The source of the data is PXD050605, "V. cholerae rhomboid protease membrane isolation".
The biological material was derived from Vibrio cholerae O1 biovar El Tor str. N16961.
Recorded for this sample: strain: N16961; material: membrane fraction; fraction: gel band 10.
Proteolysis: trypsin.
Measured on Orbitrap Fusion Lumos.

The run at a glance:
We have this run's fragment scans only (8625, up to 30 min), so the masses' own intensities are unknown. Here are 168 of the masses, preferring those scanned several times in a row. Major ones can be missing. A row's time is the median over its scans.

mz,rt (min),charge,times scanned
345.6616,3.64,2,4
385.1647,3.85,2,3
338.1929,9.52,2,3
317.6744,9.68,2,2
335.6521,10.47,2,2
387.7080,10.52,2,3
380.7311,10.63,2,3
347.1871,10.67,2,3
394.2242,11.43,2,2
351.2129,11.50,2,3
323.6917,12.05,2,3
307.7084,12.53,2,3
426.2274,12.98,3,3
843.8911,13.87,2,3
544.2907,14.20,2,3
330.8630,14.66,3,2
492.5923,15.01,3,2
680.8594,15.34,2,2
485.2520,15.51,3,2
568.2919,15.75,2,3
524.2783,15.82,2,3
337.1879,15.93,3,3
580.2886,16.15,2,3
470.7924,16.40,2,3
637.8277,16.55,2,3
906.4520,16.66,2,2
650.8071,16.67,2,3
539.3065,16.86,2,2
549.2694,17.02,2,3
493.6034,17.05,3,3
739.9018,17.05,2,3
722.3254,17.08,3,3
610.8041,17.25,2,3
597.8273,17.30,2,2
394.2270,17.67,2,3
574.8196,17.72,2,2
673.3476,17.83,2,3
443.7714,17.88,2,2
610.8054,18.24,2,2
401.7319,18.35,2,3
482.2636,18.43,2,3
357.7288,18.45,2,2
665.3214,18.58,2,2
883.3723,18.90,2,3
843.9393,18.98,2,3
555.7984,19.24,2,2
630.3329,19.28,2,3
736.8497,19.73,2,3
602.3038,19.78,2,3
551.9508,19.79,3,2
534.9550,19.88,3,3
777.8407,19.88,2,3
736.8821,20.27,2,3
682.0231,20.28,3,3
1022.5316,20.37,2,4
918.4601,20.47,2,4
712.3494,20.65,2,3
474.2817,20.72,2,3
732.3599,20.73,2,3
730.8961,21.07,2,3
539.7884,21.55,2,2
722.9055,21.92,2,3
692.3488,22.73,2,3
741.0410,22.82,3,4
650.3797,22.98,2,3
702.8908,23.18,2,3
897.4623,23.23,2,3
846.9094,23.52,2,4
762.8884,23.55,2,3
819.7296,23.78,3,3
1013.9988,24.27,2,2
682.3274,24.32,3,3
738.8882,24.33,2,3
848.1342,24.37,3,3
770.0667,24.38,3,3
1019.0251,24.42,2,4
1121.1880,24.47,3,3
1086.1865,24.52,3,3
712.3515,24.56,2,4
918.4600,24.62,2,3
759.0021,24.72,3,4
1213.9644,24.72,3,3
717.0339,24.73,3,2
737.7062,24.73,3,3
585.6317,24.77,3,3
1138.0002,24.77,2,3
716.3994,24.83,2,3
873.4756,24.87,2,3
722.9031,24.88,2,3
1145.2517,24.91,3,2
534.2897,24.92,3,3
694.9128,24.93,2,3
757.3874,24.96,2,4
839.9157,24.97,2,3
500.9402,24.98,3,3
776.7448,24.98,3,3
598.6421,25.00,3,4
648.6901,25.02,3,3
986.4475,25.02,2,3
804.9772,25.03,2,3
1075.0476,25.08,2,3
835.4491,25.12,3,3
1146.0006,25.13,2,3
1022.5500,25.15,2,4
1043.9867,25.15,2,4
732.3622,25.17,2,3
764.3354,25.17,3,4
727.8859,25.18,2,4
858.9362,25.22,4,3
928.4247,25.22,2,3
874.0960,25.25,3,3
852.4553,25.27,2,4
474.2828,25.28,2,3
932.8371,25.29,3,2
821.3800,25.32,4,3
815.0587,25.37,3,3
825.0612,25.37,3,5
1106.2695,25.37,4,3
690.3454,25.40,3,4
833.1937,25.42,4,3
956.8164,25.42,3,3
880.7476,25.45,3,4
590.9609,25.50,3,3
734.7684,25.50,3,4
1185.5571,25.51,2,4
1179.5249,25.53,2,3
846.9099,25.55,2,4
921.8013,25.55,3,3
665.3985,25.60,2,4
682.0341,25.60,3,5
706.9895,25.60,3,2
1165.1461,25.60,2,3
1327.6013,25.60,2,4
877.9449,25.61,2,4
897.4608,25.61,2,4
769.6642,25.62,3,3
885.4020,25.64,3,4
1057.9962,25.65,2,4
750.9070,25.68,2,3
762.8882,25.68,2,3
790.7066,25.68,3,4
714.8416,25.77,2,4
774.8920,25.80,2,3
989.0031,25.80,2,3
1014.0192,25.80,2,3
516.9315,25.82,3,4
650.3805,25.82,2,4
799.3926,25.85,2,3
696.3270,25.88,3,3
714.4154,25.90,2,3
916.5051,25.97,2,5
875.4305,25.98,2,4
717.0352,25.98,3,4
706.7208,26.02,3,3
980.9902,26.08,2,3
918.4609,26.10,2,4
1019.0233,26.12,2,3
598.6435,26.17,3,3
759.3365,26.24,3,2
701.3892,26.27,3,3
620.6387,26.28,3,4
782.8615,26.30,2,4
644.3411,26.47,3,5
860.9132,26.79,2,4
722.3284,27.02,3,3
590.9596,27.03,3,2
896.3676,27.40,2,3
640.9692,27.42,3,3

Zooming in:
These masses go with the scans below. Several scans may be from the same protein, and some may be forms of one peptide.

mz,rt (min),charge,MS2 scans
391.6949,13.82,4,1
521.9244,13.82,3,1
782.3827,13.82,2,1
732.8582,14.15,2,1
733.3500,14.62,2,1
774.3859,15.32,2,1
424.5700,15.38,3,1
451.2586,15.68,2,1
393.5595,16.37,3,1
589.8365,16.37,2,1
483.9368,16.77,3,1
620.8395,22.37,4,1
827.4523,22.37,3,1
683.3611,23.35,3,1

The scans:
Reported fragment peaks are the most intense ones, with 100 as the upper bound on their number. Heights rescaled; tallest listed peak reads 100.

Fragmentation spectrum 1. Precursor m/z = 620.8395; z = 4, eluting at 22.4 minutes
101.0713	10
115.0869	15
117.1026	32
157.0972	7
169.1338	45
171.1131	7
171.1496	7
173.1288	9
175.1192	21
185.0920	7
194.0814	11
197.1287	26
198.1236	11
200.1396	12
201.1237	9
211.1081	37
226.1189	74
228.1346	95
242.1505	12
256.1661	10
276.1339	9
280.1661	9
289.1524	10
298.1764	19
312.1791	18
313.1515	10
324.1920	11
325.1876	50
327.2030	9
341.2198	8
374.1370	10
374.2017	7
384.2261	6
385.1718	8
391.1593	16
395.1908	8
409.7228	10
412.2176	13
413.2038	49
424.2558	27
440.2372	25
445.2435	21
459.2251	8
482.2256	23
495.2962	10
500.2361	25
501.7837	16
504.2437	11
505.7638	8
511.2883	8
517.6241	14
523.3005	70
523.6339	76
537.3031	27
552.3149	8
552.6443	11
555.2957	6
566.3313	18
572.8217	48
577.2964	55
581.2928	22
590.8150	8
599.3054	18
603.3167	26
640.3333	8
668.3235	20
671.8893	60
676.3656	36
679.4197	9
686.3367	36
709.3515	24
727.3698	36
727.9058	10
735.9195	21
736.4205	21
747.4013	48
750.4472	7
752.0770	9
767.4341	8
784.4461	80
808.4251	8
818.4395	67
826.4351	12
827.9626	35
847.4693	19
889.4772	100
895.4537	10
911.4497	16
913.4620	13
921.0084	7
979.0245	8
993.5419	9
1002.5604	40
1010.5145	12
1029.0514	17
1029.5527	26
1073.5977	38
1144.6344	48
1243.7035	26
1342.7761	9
Fragment matches: y1 +R = 175.1192 | y2 +H = 312.1791 | y3 +Q = 440.2372 | y4 +H = 577.2964 | y4^2 = 289.1524 | y5 +V = 676.3656 | y6 +A = 747.4013 | y6^2 = 374.2017 | y7 +A = 818.4395 | y7^2 = 409.7228 | y8 +A = 889.4772 | y8^2 = 445.2435 | y9 +I = 1002.5604 | y9^2 = 501.7837 | y10 +A = 1073.5977 | y10^2 = 537.3031 | y11 +A = 1144.6344 | y11^2 = 572.8217 | y12 +V = 1243.7035 | y13 +V = 1342.7761 | y13^2 = 671.8893 | y14^2 +Q = 735.9195 | y15^2 +P = 784.4461 | y15^3 = 523.3005 | y16^2 +S = 827.9626 | y16^3 = 552.3149 | y18^2 +SV = 921.0084 | y20^2 +TD = 1029.0514 | b2 +VQ = 228.1346 | b3 +P = 325.1876 | b4 +V = 424.2558 | b6 +TD = 640.3333 | b7 +S = 727.3698 | b8 +V = 826.4351 | b9 +S = 913.4620 | b10 +P = 1010.5145 | b2-NH3 = 211.1081 | b7-H2O = 709.3515 | b8-H2O = 808.4251 | b9-H2O = 895.4537 | a2 = 200.1396 | int SP-CO = 157.0972 | int PV-CO = 169.1338 | int VA = 171.1131 | int VT-CO = 173.1288 | int SP = 185.0920 | int PV = 197.1287 | int QP-CO = 198.1236 | int VT = 201.1237 | int QP = 226.1189 | int VAA = 242.1505 | int AAI = 256.1661 | int PVT-H2O = 280.1661 | int PVT = 298.1764 | int SPQ = 313.1515 | int QVV = 327.2030 | int VVAA = 341.2198 | int VSPQ = 412.2176 | int PVTD = 413.2038 | int PQVVA = 495.2962 | int PVTDS = 500.2361 | int PQVVAA = 566.3313 | int PVTDSV = 599.3054 | imm. Q = 101.0713 | y15^3 13C = 523.6339 | y16^3 13C = 552.6443 | y14^2 13C = 736.4205 | y20^2 13C = 1029.5527
Sequence: VQPVTDSVSPQVVAAIAAAVHQHR, probability 99%
From: Probable oxaloacetate decarboxylase gamma chain 1 (oadG1, Q9KUH2)

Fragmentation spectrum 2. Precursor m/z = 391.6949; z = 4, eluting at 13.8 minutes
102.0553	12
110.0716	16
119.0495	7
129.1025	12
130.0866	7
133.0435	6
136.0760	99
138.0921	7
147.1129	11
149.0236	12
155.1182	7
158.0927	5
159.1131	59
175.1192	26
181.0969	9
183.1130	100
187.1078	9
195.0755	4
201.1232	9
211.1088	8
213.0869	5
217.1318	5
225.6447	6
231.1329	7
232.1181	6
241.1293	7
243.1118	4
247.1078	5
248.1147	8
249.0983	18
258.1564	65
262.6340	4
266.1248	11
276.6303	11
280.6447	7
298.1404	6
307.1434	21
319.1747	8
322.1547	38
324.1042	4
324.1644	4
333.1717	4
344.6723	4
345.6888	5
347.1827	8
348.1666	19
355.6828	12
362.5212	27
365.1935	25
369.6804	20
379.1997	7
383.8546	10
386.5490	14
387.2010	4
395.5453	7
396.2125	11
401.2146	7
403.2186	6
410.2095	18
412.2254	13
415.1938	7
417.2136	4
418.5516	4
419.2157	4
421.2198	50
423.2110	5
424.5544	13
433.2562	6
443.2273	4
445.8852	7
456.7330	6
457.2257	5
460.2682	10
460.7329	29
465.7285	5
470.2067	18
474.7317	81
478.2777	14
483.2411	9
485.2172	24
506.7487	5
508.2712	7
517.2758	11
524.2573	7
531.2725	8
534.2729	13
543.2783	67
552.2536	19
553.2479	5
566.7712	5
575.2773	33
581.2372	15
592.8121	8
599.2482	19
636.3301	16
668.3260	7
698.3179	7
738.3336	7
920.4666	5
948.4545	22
Fragment matches: y1 +R = 175.1192 | y2 +M(+15.99) = 322.1547 | y3 +Y = 485.2172 | y3^2 = 243.1118 | y7^2 = 506.7487 | y8^2 +H = 575.2773 | y8^3 = 383.8546 | y10^2 +SV = 668.3260 | y10^3 = 445.8852 | b7^2 = 419.2157 | y1-NH3 = 158.0927 | y2-CH4SO = 258.1564 | y3-CH4SO = 421.2198 | y8-CH4SO^2 = 543.2783 | y10-CH4SO^2 = 636.3301 | b2-H2O = 211.1088 | b3-H2O = 298.1404 | b5-H2O = 534.2729 | b6-H2O^2 = 345.6888 | b7-H2O^2 = 410.2095 | b8-H2O = 948.4545 | b8-H2O^2 = 474.7317 | b9-H2O^2 = 531.2725 | a1 = 102.0553 | a2 = 201.1232 | int SVH = 324.1644 | int REE = 415.1938 | int HRE = 423.2110 | int HREE = 552.2536 | imm. H = 110.0716 | imm. Y = 136.0760
Sequence: EVSVHREEIYM(+15.99)R, probability 99%
From: Translational regulator CsrA (csrA, Q9KUH3)
Probably co-isolated: QHVIVEYC(+57.02)K, charge 3, m/z 392.53; its peaks: y1 = 147.1129 | b2 = 266.1248 | y2 = 307.1434 | b3 = 365.1935 | y3 = 470.2067 | b4 = 478.2777 | y4 = 599.2482 | y5 = 698.3179

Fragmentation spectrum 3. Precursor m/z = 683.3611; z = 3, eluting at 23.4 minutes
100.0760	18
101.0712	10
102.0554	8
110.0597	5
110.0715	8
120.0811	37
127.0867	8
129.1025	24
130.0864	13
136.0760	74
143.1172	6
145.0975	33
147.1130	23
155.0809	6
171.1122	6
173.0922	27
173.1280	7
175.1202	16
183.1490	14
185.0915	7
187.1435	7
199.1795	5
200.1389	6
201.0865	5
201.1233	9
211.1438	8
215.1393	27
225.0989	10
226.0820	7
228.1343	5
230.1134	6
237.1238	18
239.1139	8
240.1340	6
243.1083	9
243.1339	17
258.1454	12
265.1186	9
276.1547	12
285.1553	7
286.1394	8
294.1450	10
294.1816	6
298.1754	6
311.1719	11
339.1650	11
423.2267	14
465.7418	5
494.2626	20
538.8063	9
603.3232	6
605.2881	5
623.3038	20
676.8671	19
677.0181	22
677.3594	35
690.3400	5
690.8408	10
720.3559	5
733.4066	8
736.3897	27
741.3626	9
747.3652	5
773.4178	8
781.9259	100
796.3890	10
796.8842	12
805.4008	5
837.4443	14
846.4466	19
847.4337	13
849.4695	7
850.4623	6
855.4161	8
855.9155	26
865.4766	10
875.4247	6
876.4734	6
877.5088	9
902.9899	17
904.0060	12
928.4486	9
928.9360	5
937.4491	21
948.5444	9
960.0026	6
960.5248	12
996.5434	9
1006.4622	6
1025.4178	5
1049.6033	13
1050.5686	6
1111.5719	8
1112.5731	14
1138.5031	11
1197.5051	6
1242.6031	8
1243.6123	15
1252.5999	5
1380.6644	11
Fragment matches: no ion series assigned
Sequence: none found
Several fragments fit a peptide of similar m/z: ATYTQTHMDFIIEAFEK, charge 3, m/z 682.33; its peaks: y1 = 147.1130 | b2 = 173.0922 | y2 = 276.1547 | y3 = 423.2267 | y4 = 494.2626 | y5 = 623.3038 | y6 = 736.3897 | y7 = 849.4695 | y8 = 996.5434 | y9 = 1111.5719 | y10 = 1242.6031

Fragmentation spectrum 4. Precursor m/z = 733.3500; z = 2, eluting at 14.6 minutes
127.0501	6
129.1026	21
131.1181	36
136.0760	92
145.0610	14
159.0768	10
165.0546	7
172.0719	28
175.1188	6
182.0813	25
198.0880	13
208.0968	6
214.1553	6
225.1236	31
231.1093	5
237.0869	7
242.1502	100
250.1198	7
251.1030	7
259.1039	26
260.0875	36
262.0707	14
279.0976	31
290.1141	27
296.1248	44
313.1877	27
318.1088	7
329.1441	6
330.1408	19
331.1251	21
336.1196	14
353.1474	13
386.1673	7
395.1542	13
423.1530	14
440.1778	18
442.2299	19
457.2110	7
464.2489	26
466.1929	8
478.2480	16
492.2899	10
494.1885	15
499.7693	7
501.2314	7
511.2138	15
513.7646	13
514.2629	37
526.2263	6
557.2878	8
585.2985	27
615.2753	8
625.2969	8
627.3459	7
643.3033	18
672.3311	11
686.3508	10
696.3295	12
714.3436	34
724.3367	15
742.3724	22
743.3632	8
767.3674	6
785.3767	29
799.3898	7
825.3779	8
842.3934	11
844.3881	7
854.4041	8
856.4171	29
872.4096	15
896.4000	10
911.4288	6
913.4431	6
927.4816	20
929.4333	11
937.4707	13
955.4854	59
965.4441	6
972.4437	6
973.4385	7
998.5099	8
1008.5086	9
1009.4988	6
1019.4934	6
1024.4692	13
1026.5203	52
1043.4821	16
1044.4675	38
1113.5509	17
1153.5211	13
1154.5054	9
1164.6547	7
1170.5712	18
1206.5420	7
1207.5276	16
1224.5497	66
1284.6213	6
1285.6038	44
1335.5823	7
Fragment matches: y1 +Y = 182.0813 | y2 +N = 296.1248 | y3 +G = 353.1474 | y4 +S = 440.1778 | y5 +A = 511.2138 | y11 = 1024.4692 | y12 +E = 1153.5211 | y13 +A = 1224.5497 | b2 +IQ = 242.1502 | b3 +A = 313.1877 | b4 +E = 442.2299 | b6 +KG = 627.3459 | b7 +N(+0.98) = 742.3724 | b8 +G = 799.3898 | b9 +G = 856.4171 | b10 +V = 955.4854 | b10^2 = 478.2480 | b11 +A = 1026.5203 | b11^2 = 513.7646 | b12 +S = 1113.5509 | b13 +G = 1170.5712 | b14 +N = 1284.6213 | y2-NH3 = 279.0976 | y3-NH3 = 336.1196 | y4-NH3 = 423.1530 | y5-NH3 = 494.1885 | y13-H2O = 1206.5420 | y13-NH3 = 1207.5276 | y14-NH3 = 1335.5823 | b2-NH3 = 225.1236 | b10-H2O = 937.4707 | b11-H2O = 1008.5086 | b11-NH3 = 1009.4988 | a2 = 214.1553 | int SG-H2O = 127.0501 | int SG = 145.0610 | int AS = 159.0768 | int GN = 172.0719 | int SGN = 259.1039 | int QAE = 329.1441 | int ASGN = 330.1408 | imm. Y = 136.0760
Sequence: IQAEKGN(+0.98)GGVASGNY, probability 99%
From: Translational regulator CsrA (csrA, Q9KUH3)

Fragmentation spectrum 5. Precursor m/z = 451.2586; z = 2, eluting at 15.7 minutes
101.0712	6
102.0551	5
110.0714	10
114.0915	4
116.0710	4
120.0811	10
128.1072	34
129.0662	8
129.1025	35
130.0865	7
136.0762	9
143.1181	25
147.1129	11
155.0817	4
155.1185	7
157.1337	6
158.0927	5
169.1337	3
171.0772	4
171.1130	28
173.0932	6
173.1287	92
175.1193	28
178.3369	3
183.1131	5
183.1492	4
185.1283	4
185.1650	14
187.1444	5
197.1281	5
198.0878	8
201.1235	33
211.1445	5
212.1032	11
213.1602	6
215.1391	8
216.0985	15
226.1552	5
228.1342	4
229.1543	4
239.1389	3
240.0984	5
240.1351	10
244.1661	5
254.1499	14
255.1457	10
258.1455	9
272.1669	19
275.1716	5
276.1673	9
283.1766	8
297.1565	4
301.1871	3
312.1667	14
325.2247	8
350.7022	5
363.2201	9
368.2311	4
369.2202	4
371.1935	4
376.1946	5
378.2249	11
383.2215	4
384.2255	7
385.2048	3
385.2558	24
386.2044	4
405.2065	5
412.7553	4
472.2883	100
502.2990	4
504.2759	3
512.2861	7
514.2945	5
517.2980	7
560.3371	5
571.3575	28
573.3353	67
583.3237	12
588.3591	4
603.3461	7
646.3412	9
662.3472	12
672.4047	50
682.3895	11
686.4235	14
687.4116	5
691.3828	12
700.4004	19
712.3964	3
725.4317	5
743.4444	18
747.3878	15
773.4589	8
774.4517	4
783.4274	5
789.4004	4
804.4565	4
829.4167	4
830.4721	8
Fragment matches: y1 +R = 175.1193 | y3 +PL = 385.2558 | y4 +S = 472.2883 | y5 +T = 573.3353 | y6 +L = 686.4235 | y7 +S = 773.4589 | y8 +G = 830.4721 | b2 +AG = 129.0662 | b3 +S = 216.0985 | y1-NH3 = 158.0927 | y3-NH3 = 368.2311 | y4-NH3^2 = 228.1342 | y7-H2O^2 = 378.2249 | b3-H2O = 198.0878 | a2 = 101.0712 | int GSL-H2O = 240.1351 | int GSL = 258.1455
Sequence: AGSLTSPLR, probability 99%
From: Holliday junction branch migration complex subunit RuvB (ruvB, Q9KR02)

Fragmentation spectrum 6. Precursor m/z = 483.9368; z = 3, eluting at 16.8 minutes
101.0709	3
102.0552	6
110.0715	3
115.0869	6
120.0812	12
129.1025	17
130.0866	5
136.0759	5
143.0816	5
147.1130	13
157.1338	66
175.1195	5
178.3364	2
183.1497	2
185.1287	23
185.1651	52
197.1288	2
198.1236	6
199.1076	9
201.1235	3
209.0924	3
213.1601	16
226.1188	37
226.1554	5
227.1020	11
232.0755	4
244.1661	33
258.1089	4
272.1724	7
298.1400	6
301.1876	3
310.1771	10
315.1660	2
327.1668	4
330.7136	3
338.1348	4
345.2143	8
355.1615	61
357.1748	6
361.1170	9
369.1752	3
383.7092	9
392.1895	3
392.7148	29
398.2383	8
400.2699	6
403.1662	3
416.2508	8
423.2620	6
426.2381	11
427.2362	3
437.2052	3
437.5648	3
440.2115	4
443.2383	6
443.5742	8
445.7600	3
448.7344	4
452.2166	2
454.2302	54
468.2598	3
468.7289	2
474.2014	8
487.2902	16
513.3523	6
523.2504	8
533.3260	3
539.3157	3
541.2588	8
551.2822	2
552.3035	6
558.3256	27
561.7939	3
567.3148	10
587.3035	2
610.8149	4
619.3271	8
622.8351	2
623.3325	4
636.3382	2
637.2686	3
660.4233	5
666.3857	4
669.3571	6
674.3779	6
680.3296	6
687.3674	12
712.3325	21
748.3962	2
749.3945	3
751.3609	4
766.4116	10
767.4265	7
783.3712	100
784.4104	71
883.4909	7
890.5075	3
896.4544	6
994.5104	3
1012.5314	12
Fragment matches: y1 +K = 147.1130 | y2 +P = 244.1661 | y3 +T = 345.2143 | y4 +A = 416.2508 | y5 +A = 487.2902 | y6 +A = 558.3256 | y7 +E = 687.3674 | y8^2 +P = 392.7148 | y9 +V = 883.4909 | y10 +E = 1012.5314 | y12^2 +PQ = 619.3271 | b2 +VI = 213.1601 | b5 +PQE = 567.3148 | b6 +V = 666.3857 | y1-H2O = 129.1025 | y1-NH3 = 130.0866 | y2-H2O = 226.1554 | y4-H2O = 398.2383 | y7-H2O = 669.3571 | y8-H2O = 766.4116 | y8-H2O^2 = 383.7092 | y11-H2O^2 = 561.7939 | y12-NH3^2 = 610.8149 | a2 = 185.1651 | a5 = 539.3157 | int PEA = 298.1400 | int AAAT = 315.1660 | int PQE = 355.1615 | int QEV = 357.1748 | int PEAA = 369.1752 | int PEAAA = 440.2115 | int PQEV = 454.2302 | int PEAAAT = 541.2588 | int PQEVP = 551.2822 | int PQEVPE = 680.3296 | imm. Q = 101.0709 | imm. E = 102.0552
Sequence: VIPQEVPEAAATPK, probability 99%
From: Probable oxaloacetate decarboxylase gamma chain 1 (oadG1, Q9KUH2)

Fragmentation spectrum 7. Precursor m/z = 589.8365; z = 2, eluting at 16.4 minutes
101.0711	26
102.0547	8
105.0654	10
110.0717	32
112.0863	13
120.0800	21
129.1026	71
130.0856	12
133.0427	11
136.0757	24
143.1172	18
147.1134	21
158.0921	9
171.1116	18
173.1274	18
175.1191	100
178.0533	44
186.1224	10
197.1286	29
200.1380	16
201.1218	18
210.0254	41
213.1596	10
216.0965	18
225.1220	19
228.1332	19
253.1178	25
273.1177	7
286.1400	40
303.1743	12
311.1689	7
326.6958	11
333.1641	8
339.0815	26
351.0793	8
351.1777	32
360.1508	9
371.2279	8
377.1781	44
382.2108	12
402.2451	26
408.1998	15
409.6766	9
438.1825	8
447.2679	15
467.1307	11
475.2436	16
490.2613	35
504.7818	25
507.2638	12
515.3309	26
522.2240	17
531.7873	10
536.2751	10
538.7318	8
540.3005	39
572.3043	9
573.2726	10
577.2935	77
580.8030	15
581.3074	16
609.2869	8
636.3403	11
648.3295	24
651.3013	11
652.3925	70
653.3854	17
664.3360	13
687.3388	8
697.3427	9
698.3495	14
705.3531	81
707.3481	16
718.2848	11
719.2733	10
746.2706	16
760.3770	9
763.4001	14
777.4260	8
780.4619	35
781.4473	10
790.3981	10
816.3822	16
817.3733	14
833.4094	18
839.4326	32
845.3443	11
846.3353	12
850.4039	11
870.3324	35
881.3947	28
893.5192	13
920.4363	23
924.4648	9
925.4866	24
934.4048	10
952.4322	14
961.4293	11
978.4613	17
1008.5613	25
Fragment matches: y1 +R = 175.1191 | y2 +Q = 303.1743 | y3 +V = 402.2451 | y4 +I = 515.3309 | y5 +H = 652.3925 | y5^2 = 326.6958 | y6 +Q = 780.4619 | y7 +L = 893.5192 | y7^2 = 447.2679 | y8 +D = 1008.5613 | y8^2 = 504.7818 | y9^2 +A = 540.3005 | b2 +VA = 171.1116 | b3 +D = 286.1400 | b6 +LQH = 664.3360 | b7 +I = 777.4260 | y1-NH3 = 158.0921 | y6-NH3^2 = 382.2108 | y9-NH3^2 = 531.7873 | a2 = 143.1172 | imm. Q = 101.0711 | imm. H = 110.0717 | imm. R-NH3 = 112.0863
Sequence: VADLQHIVQR, probability 99%
From: Holliday junction branch migration complex subunit RuvB (ruvB, Q9KR02)

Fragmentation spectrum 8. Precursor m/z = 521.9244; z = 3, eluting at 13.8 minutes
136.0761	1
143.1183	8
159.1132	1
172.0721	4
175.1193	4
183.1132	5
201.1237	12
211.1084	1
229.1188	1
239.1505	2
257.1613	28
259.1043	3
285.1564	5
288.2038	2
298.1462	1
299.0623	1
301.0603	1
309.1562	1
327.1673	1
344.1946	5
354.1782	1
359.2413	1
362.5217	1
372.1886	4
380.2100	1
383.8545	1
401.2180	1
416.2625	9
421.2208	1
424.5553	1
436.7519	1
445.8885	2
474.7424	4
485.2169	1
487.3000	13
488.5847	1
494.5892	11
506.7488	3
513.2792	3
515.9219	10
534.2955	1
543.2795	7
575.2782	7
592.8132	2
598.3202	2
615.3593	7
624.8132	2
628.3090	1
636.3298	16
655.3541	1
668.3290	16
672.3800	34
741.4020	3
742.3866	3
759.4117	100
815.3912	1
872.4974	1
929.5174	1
The same neutral mass as scan 2, in a different charge state and at about the same time. Recurring here: that scan's y1, y3, y7^2, y8^2, y10^2 and y10^3.
Fragment matches: y1 +R = 175.1193 | y3 +YM(+15.99) = 485.2169 | y7^2 = 506.7488 | y8^2 +H = 575.2782 | y9^2 +V = 624.8132 | y10^2 +S = 668.3290 | y10^3 = 445.8885 | b2 +EV = 229.1188 | y3-CH4SO = 421.2208 | y8-CH4SO^2 = 543.2795 | y9-CH4SO^2 = 592.8132 | y10-CH4SO^2 = 636.3298 | b2-H2O = 211.1084 | a2 = 201.1237 | precursor-H2O^3 = 515.9219 | imm. Y = 136.0761
Sequence: EVSVHREEIYM(+15.99)R, probability 99%
From: Translational regulator CsrA (csrA, Q9KUH3)

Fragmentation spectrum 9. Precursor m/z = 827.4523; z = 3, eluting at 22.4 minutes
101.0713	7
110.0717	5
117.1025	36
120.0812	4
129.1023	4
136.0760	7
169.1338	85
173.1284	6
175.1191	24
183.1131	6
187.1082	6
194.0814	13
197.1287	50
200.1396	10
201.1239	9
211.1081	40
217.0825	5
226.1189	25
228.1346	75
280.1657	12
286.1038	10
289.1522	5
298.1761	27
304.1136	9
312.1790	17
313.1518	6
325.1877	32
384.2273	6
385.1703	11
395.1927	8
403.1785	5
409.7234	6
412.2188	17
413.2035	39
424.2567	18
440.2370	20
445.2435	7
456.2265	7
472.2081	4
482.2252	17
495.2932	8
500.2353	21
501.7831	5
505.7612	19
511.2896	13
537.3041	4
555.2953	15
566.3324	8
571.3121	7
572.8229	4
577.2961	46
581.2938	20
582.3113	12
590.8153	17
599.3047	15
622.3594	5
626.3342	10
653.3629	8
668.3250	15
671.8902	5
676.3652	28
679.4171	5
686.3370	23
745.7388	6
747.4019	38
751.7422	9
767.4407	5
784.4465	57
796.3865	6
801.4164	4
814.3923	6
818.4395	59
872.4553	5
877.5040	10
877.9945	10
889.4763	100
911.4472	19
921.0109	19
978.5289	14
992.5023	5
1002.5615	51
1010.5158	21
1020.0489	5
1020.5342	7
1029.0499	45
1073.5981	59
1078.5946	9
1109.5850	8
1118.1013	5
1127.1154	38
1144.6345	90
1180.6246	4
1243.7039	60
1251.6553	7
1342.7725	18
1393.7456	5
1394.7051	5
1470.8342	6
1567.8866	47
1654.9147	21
The same neutral mass as scan 1, in a different charge state and at about the same time. Recurring here: scan 1's y11, y11^2, y12, y13, y13^2, y15^2, y18^2 and y20^2.
Fragment matches: y1 +R = 175.1191 | y2 +H = 312.1790 | y3 +Q = 440.2370 | y4 +H = 577.2961 | y4^2 = 289.1522 | y5 +V = 676.3652 | y6 +A = 747.4019 | y7 +A = 818.4395 | y7^2 = 409.7234 | y8 +A = 889.4763 | y8^2 = 445.2435 | y9 +I = 1002.5615 | y9^2 = 501.7831 | y10 +A = 1073.5981 | y10^2 = 537.3041 | y11 +A = 1144.6345 | y11^2 = 572.8229 | y12 +V = 1243.7039 | y12^2 = 622.3594 | y13 +V = 1342.7725 | y13^2 = 671.8902 | y14 +Q = 1470.8342 | y15 +P = 1567.8866 | y15^2 = 784.4465 | y16 +S = 1654.9147 | y17^2 +V = 877.5040 | y18^2 +S = 921.0109 | y19^2 +D = 978.5289 | y20^2 +T = 1029.0499 | y22^2 +PV = 1127.1154 | y22^3 = 751.7422 | b2 +VQ = 228.1346 | b3 +P = 325.1877 | b4 +V = 424.2567 | b10 = 1010.5158 | y7-NH3 = 801.4164 | y8-NH3 = 872.4553 | y20-H2O^2 = 1020.0489 | y20-NH3^2 = 1020.5342 | y22-H2O^2 = 1118.1013 | b2-NH3 = 211.1081 | b10-H2O = 992.5023 | a2 = 200.1396 | int PV-CO = 169.1338 | int VT-CO = 173.1284 | int VT-H2O = 183.1131 | int SV = 187.1082 | int PV = 197.1287 | int VT = 201.1239 | int TD = 217.0825 | int QP = 226.1189 | int PVT-H2O = 280.1657 | int TDS-H2O = 286.1038 | int PVT = 298.1761 | int TDS = 304.1136 | int SPQ = 313.1518 | int VSPQ = 412.2188 | int PVTD = 413.2035 | int PQVVA = 495.2932 | int PVTDS = 500.2353 | int PQVVAA = 566.3324 | int PVTDSV = 599.3047 | imm. Q = 101.0713 | imm. H = 110.0717
Sequence: VQPVTDSVSPQVVAAIAAAVHQHR, probability 99%
From: Probable oxaloacetate decarboxylase gamma chain 1 (oadG1, Q9KUH2)

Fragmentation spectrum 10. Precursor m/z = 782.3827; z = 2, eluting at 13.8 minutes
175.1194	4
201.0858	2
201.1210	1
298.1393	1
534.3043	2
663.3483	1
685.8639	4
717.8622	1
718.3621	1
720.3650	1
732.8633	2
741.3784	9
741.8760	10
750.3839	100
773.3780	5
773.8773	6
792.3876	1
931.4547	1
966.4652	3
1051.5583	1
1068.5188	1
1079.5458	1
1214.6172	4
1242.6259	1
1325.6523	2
Fragment matches: y1 +R = 175.1194 | y11^2 = 717.8622 | b8 = 966.4652 | b9 +I = 1079.5458 | y4-CH4SO = 534.3043 | y5-CH4SO = 663.3483 | y6-CH4SO = 792.3876 | y11-CH4SO^2 = 685.8639 | b3-H2O = 298.1393 | b11-CH4SO = 1325.6523 | a2 = 201.1210 | a9 = 1051.5583 | precursor-CH4SO^2 = 750.3839 | precursor-H2O^2 = 773.3780 | precursor-NH3^2 = 773.8773 | y11^2 13C = 718.3621
Sequence: EVSVHREEIYM(+15.99)R, probability 90%
From: Translational regulator CsrA (csrA, Q9KUH3)

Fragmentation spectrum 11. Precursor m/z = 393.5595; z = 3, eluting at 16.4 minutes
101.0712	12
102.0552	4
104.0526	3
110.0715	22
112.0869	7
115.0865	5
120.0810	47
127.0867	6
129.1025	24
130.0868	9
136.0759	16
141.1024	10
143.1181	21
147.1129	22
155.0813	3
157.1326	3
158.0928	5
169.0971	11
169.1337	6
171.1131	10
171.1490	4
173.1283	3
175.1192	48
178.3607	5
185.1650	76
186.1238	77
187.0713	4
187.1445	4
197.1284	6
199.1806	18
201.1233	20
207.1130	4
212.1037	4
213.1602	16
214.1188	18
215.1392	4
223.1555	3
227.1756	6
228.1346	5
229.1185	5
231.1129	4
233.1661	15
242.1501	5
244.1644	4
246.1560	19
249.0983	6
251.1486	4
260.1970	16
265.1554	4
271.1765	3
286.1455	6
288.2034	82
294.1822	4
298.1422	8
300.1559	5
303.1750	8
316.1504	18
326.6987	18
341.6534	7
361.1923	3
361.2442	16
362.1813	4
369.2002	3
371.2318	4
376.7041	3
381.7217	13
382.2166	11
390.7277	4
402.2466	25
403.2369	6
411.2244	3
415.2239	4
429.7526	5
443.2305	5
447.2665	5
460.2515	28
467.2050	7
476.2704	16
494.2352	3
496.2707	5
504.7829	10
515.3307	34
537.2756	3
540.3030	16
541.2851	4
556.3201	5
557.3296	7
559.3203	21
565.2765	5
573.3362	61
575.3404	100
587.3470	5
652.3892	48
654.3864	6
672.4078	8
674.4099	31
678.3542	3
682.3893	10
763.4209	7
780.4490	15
Same neutral mass as scan 7, at another charge and at about the same time. Shared peaks include that scan's y3, y4, y5, y5^2, y6, y7^2, y8^2 and y9^2.
Fragment matches: y1 +R = 175.1192 | y2 +Q = 303.1750 | y3 +V = 402.2466 | y4 +I = 515.3307 | y5 +H = 652.3892 | y5^2 = 326.6987 | y6 +Q = 780.4490 | y6^2 = 390.7277 | y7^2 +L = 447.2665 | y8^2 +D = 504.7829 | y9^2 +A = 540.3030 | b2 +VA = 171.1131 | y1-NH3 = 158.0928 | y6-NH3 = 763.4209 | y6-NH3^2 = 382.2166 | y8-NH3^2 = 496.2707 | a2 = 143.1181 | int ADL = 300.1559 | int DLQH = 494.2352 | imm. Q = 101.0712 | imm. H = 110.0715 | imm. R-NH3 = 112.0869
Sequence: VADLQHIVQR, probability 99%
From: Holliday junction branch migration complex subunit RuvB (ruvB, Q9KR02)

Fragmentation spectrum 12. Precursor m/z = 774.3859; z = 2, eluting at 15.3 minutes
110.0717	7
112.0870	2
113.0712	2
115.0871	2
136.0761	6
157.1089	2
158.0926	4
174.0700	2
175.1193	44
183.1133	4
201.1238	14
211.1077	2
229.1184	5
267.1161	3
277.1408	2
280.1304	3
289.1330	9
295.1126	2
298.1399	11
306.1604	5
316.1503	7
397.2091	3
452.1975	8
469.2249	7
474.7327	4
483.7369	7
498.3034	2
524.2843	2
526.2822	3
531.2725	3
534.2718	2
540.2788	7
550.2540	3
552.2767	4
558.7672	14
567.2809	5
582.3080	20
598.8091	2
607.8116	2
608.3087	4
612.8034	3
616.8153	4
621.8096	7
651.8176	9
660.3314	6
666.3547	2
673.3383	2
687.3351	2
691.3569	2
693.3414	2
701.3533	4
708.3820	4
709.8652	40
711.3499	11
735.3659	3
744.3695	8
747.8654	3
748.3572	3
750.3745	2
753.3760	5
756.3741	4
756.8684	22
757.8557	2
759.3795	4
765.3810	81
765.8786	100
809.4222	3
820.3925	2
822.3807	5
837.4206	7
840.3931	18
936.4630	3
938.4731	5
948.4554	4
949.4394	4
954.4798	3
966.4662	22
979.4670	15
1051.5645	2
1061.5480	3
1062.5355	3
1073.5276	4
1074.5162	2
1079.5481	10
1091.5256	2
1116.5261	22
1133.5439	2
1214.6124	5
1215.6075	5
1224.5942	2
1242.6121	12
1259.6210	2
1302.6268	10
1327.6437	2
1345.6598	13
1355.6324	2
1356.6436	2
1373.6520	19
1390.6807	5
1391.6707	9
Compared with scan 2, the neutral mass is about 15.99 Da lighter. Recurring here: that scan's y1. Shifted by that mass, divided by the ion's charge: that scan's y2 to 306.1604, y3 to 469.2249, y8^2 to 567.2809, y10^2 to 660.3314.
Fragment matches: y1 +R = 175.1193 | y2 +M = 306.1604 | y3 +Y = 469.2249 | y4 +I = 582.3080 | y5 +E = 711.3499 | y6 +E = 840.3931 | y8 +HR = 1133.5439 | y8^2 = 567.2809 | y9^2 +V = 616.8153 | y10^2 +S = 660.3314 | y11^2 +V = 709.8652 | b2 +EV = 229.1184 | b3 +S = 316.1503 | b5 +VH = 552.2767 | b6 +R = 708.3820 | b7 +E = 837.4206 | b8 +E = 966.4662 | b8^2 = 483.7369 | b9 +I = 1079.5481 | b9^2 = 540.2788 | b10 +Y = 1242.6121 | b10^2 = 621.8096 | b11 +M = 1373.6520 | b11^2 = 687.3351 | y1-H2O = 157.1089 | y1-NH3 = 158.0926 | y2-NH3 = 289.1330 | y3-NH3 = 452.1975 | y5-H2O = 693.3414 | y6-H2O = 822.3807 | y7-NH3 = 979.4670 | y8-NH3 = 1116.5261 | y8-NH3^2 = 558.7672 | y9-H2O = 1214.6124 | y9-H2O^2 = 607.8116 | y10-NH3 = 1302.6268 | y10-NH3^2 = 651.8176 | y11-NH3^2 = 701.3533 | b2-H2O = 211.1077 | b3-H2O = 298.1399 | b4-H2O = 397.2091 | b5-H2O = 534.2718 | b6-NH3 = 691.3569 | b7-NH3 = 820.3925 | b8-H2O = 948.4554 | b8-NH3 = 949.4394 | b8-H2O^2 = 474.7327 | b9-H2O = 1061.5480 | b9-H2O^2 = 531.2725 | b10-H2O = 1224.5942 | b10-H2O^2 = 612.8034 | b11-H2O = 1355.6324 | a2 = 201.1238 | a5 = 524.2843 | a7 = 809.4222 | a8 = 938.4731 | a11 = 1345.6598 | precursor-H2O^2 = 765.3810 | precursor-NH3^2 = 765.8786 | int YM-CO = 267.1161 | int YM = 295.1126 | imm. H = 110.0717 | imm. R-NH3 = 112.0870 | imm. Y = 136.0761 | y9-H2O 13C = 1215.6075 | b11-H2O 13C = 1356.6436
Sequence: EVSVHREEIYMR, probability 99%
From: Translational regulator CsrA (csrA, Q9KUH3)

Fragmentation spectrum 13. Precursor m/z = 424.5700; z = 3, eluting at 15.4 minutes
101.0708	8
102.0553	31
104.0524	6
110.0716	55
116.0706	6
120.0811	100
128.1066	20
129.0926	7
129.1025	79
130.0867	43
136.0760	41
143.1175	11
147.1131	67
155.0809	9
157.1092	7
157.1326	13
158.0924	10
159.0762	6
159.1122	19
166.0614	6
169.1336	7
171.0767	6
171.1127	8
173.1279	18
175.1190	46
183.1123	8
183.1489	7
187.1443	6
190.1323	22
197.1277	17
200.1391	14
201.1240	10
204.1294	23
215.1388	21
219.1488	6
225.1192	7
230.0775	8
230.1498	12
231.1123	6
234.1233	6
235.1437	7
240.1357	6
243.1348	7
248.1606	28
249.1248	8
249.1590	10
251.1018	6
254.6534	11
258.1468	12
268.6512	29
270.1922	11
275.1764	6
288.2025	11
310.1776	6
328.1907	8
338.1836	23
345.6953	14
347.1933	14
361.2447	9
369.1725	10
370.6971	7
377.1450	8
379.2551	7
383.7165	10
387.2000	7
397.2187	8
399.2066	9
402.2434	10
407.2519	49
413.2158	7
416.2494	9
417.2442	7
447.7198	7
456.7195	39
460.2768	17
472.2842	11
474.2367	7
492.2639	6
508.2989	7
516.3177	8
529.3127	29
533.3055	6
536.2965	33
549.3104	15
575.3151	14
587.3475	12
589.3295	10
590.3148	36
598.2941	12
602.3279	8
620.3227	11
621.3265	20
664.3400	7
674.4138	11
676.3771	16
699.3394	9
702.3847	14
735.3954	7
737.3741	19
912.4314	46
Fragment matches: y1 +K = 147.1131 | y3 +AE = 347.1933 | y4 +L = 460.2768 | y6 +TL = 674.4138 | b3 +TRE = 387.2000 | b6 +PGG = 598.2941 | b7 +T = 699.3394 | y1-H2O = 129.1025 | y1-NH3 = 130.0867 | y2-H2O = 258.1468 | imm. E = 102.0553
Sequence: TREPGGTLLAEK, probability 90%
From: Thymidylate kinase (tmk, Q9KQI2)
Probably co-isolated: RLHEFGGDITK, charge 3, m/z 424.89; its peaks: y2 = 248.1606 | b2 = 270.1922 | y3 = 361.2447 | b3 = 407.2519 | b4 = 536.2965 | y6 = 590.3148 | b8 = 912.4314

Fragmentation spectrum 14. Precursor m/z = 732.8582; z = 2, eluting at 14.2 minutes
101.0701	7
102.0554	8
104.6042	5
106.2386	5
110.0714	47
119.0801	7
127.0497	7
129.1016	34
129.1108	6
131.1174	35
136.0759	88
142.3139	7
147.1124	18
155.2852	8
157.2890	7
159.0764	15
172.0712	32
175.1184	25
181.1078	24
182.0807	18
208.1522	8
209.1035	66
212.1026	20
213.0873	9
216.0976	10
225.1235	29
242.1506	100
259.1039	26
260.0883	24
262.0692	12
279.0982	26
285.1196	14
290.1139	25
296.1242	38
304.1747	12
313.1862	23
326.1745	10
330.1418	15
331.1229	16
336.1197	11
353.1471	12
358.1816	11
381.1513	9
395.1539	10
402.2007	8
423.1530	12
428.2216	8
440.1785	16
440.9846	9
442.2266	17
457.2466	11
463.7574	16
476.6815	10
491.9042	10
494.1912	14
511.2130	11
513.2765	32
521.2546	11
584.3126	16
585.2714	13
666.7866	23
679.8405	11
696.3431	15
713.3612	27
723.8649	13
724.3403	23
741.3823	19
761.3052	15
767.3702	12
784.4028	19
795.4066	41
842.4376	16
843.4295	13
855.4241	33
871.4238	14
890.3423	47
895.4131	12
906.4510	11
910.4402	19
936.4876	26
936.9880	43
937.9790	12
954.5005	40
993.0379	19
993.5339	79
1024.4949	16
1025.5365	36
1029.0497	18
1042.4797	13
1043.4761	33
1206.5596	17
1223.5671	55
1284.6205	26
Against scan 4, this peptide measures about 0.98 Da lighter. Recurring here: that scan's b2, b3, b4, y1, y2, y3, y4 and y5. Moved by the same mass, divided by the ion's charge: scan 4's b7 to 741.3823, b9 to 855.4241, b10 to 954.5005, b11 to 1025.5365, b11^2 to 513.2765.
Fragment matches: y1 +Y = 182.0807 | y2 +N = 296.1242 | y3 +G = 353.1471 | y4 +S = 440.1785 | y5 +A = 511.2130 | y8 +GGV = 724.3403 | y13 = 1223.5671 | b2 +IQ = 242.1506 | b3 +A = 313.1862 | b4 +E = 442.2266 | b7 +KGN = 741.3823 | b9 +GG = 855.4241 | b9^2 = 428.2216 | b10 +V = 954.5005 | b11 +A = 1025.5365 | b11^2 = 513.2765 | y2-NH3 = 279.0982 | y3-NH3 = 336.1197 | y4-NH3 = 423.1530 | y5-NH3 = 494.1912 | y13-NH3 = 1206.5596 | b2-NH3 = 225.1235 | b10-H2O = 936.4876 | precursor-H2O^2 = 723.8649 | int ASG = 216.0976 | int SGN = 259.1039 | int ASGN = 330.1418 | imm. Q = 101.0701 | imm. E = 102.0554 | imm. Y = 136.0759
Sequence: IQAEKGNGGVASGNY, probability 99%
From: Translational regulator CsrA (csrA, Q9KUH3)

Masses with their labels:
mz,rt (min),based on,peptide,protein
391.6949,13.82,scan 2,EVSVHREEIYM(+15.99)R,csrA
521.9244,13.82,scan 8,EVSVHREEIYM(+15.99)R,csrA
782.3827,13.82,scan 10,EVSVHREEIYM(+15.99)R,csrA
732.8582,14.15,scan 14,IQAEKGNGGVASGNY,csrA
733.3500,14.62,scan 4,IQAEKGN(+0.98)GGVASGNY,csrA
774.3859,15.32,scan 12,EVSVHREEIYMR,csrA
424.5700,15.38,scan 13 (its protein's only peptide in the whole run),TREPGGTLLAEK,tmk (rests on one peptide)
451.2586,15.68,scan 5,AGSLTSPLR,ruvB
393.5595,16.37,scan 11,VADLQHIVQR,ruvB
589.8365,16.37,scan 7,VADLQHIVQR,ruvB
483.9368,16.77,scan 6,VIPQEVPEAAATPK,oadG1
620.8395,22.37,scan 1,VQPVTDSVSPQVVAAIAAAVHQHR,oadG1
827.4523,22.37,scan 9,VQPVTDSVSPQVVAAIAAAVHQHR,oadG1
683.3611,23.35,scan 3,unknown,-

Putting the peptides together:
- Scans 1, 6 and 9: 2 peptides of Probable oxaloacetate decarboxylase gamma chain 1 (oadG1, Q9KUH2). These scans cover residues 39-52 and 57-80 of its 86 residues.
- Scans 2, 4, 8, 10, 12 and 14: 2 peptides of Translational regulator CsrA (csrA, Q9KUH3). These scans cover residues 39-65 of its 65 residues.
- Scans 5, 7 and 11: 2 peptides of Holliday junction branch migration complex subunit RuvB (ruvB, Q9KR02). These scans cover residues 166-174 and 188-197 of its 334 residues.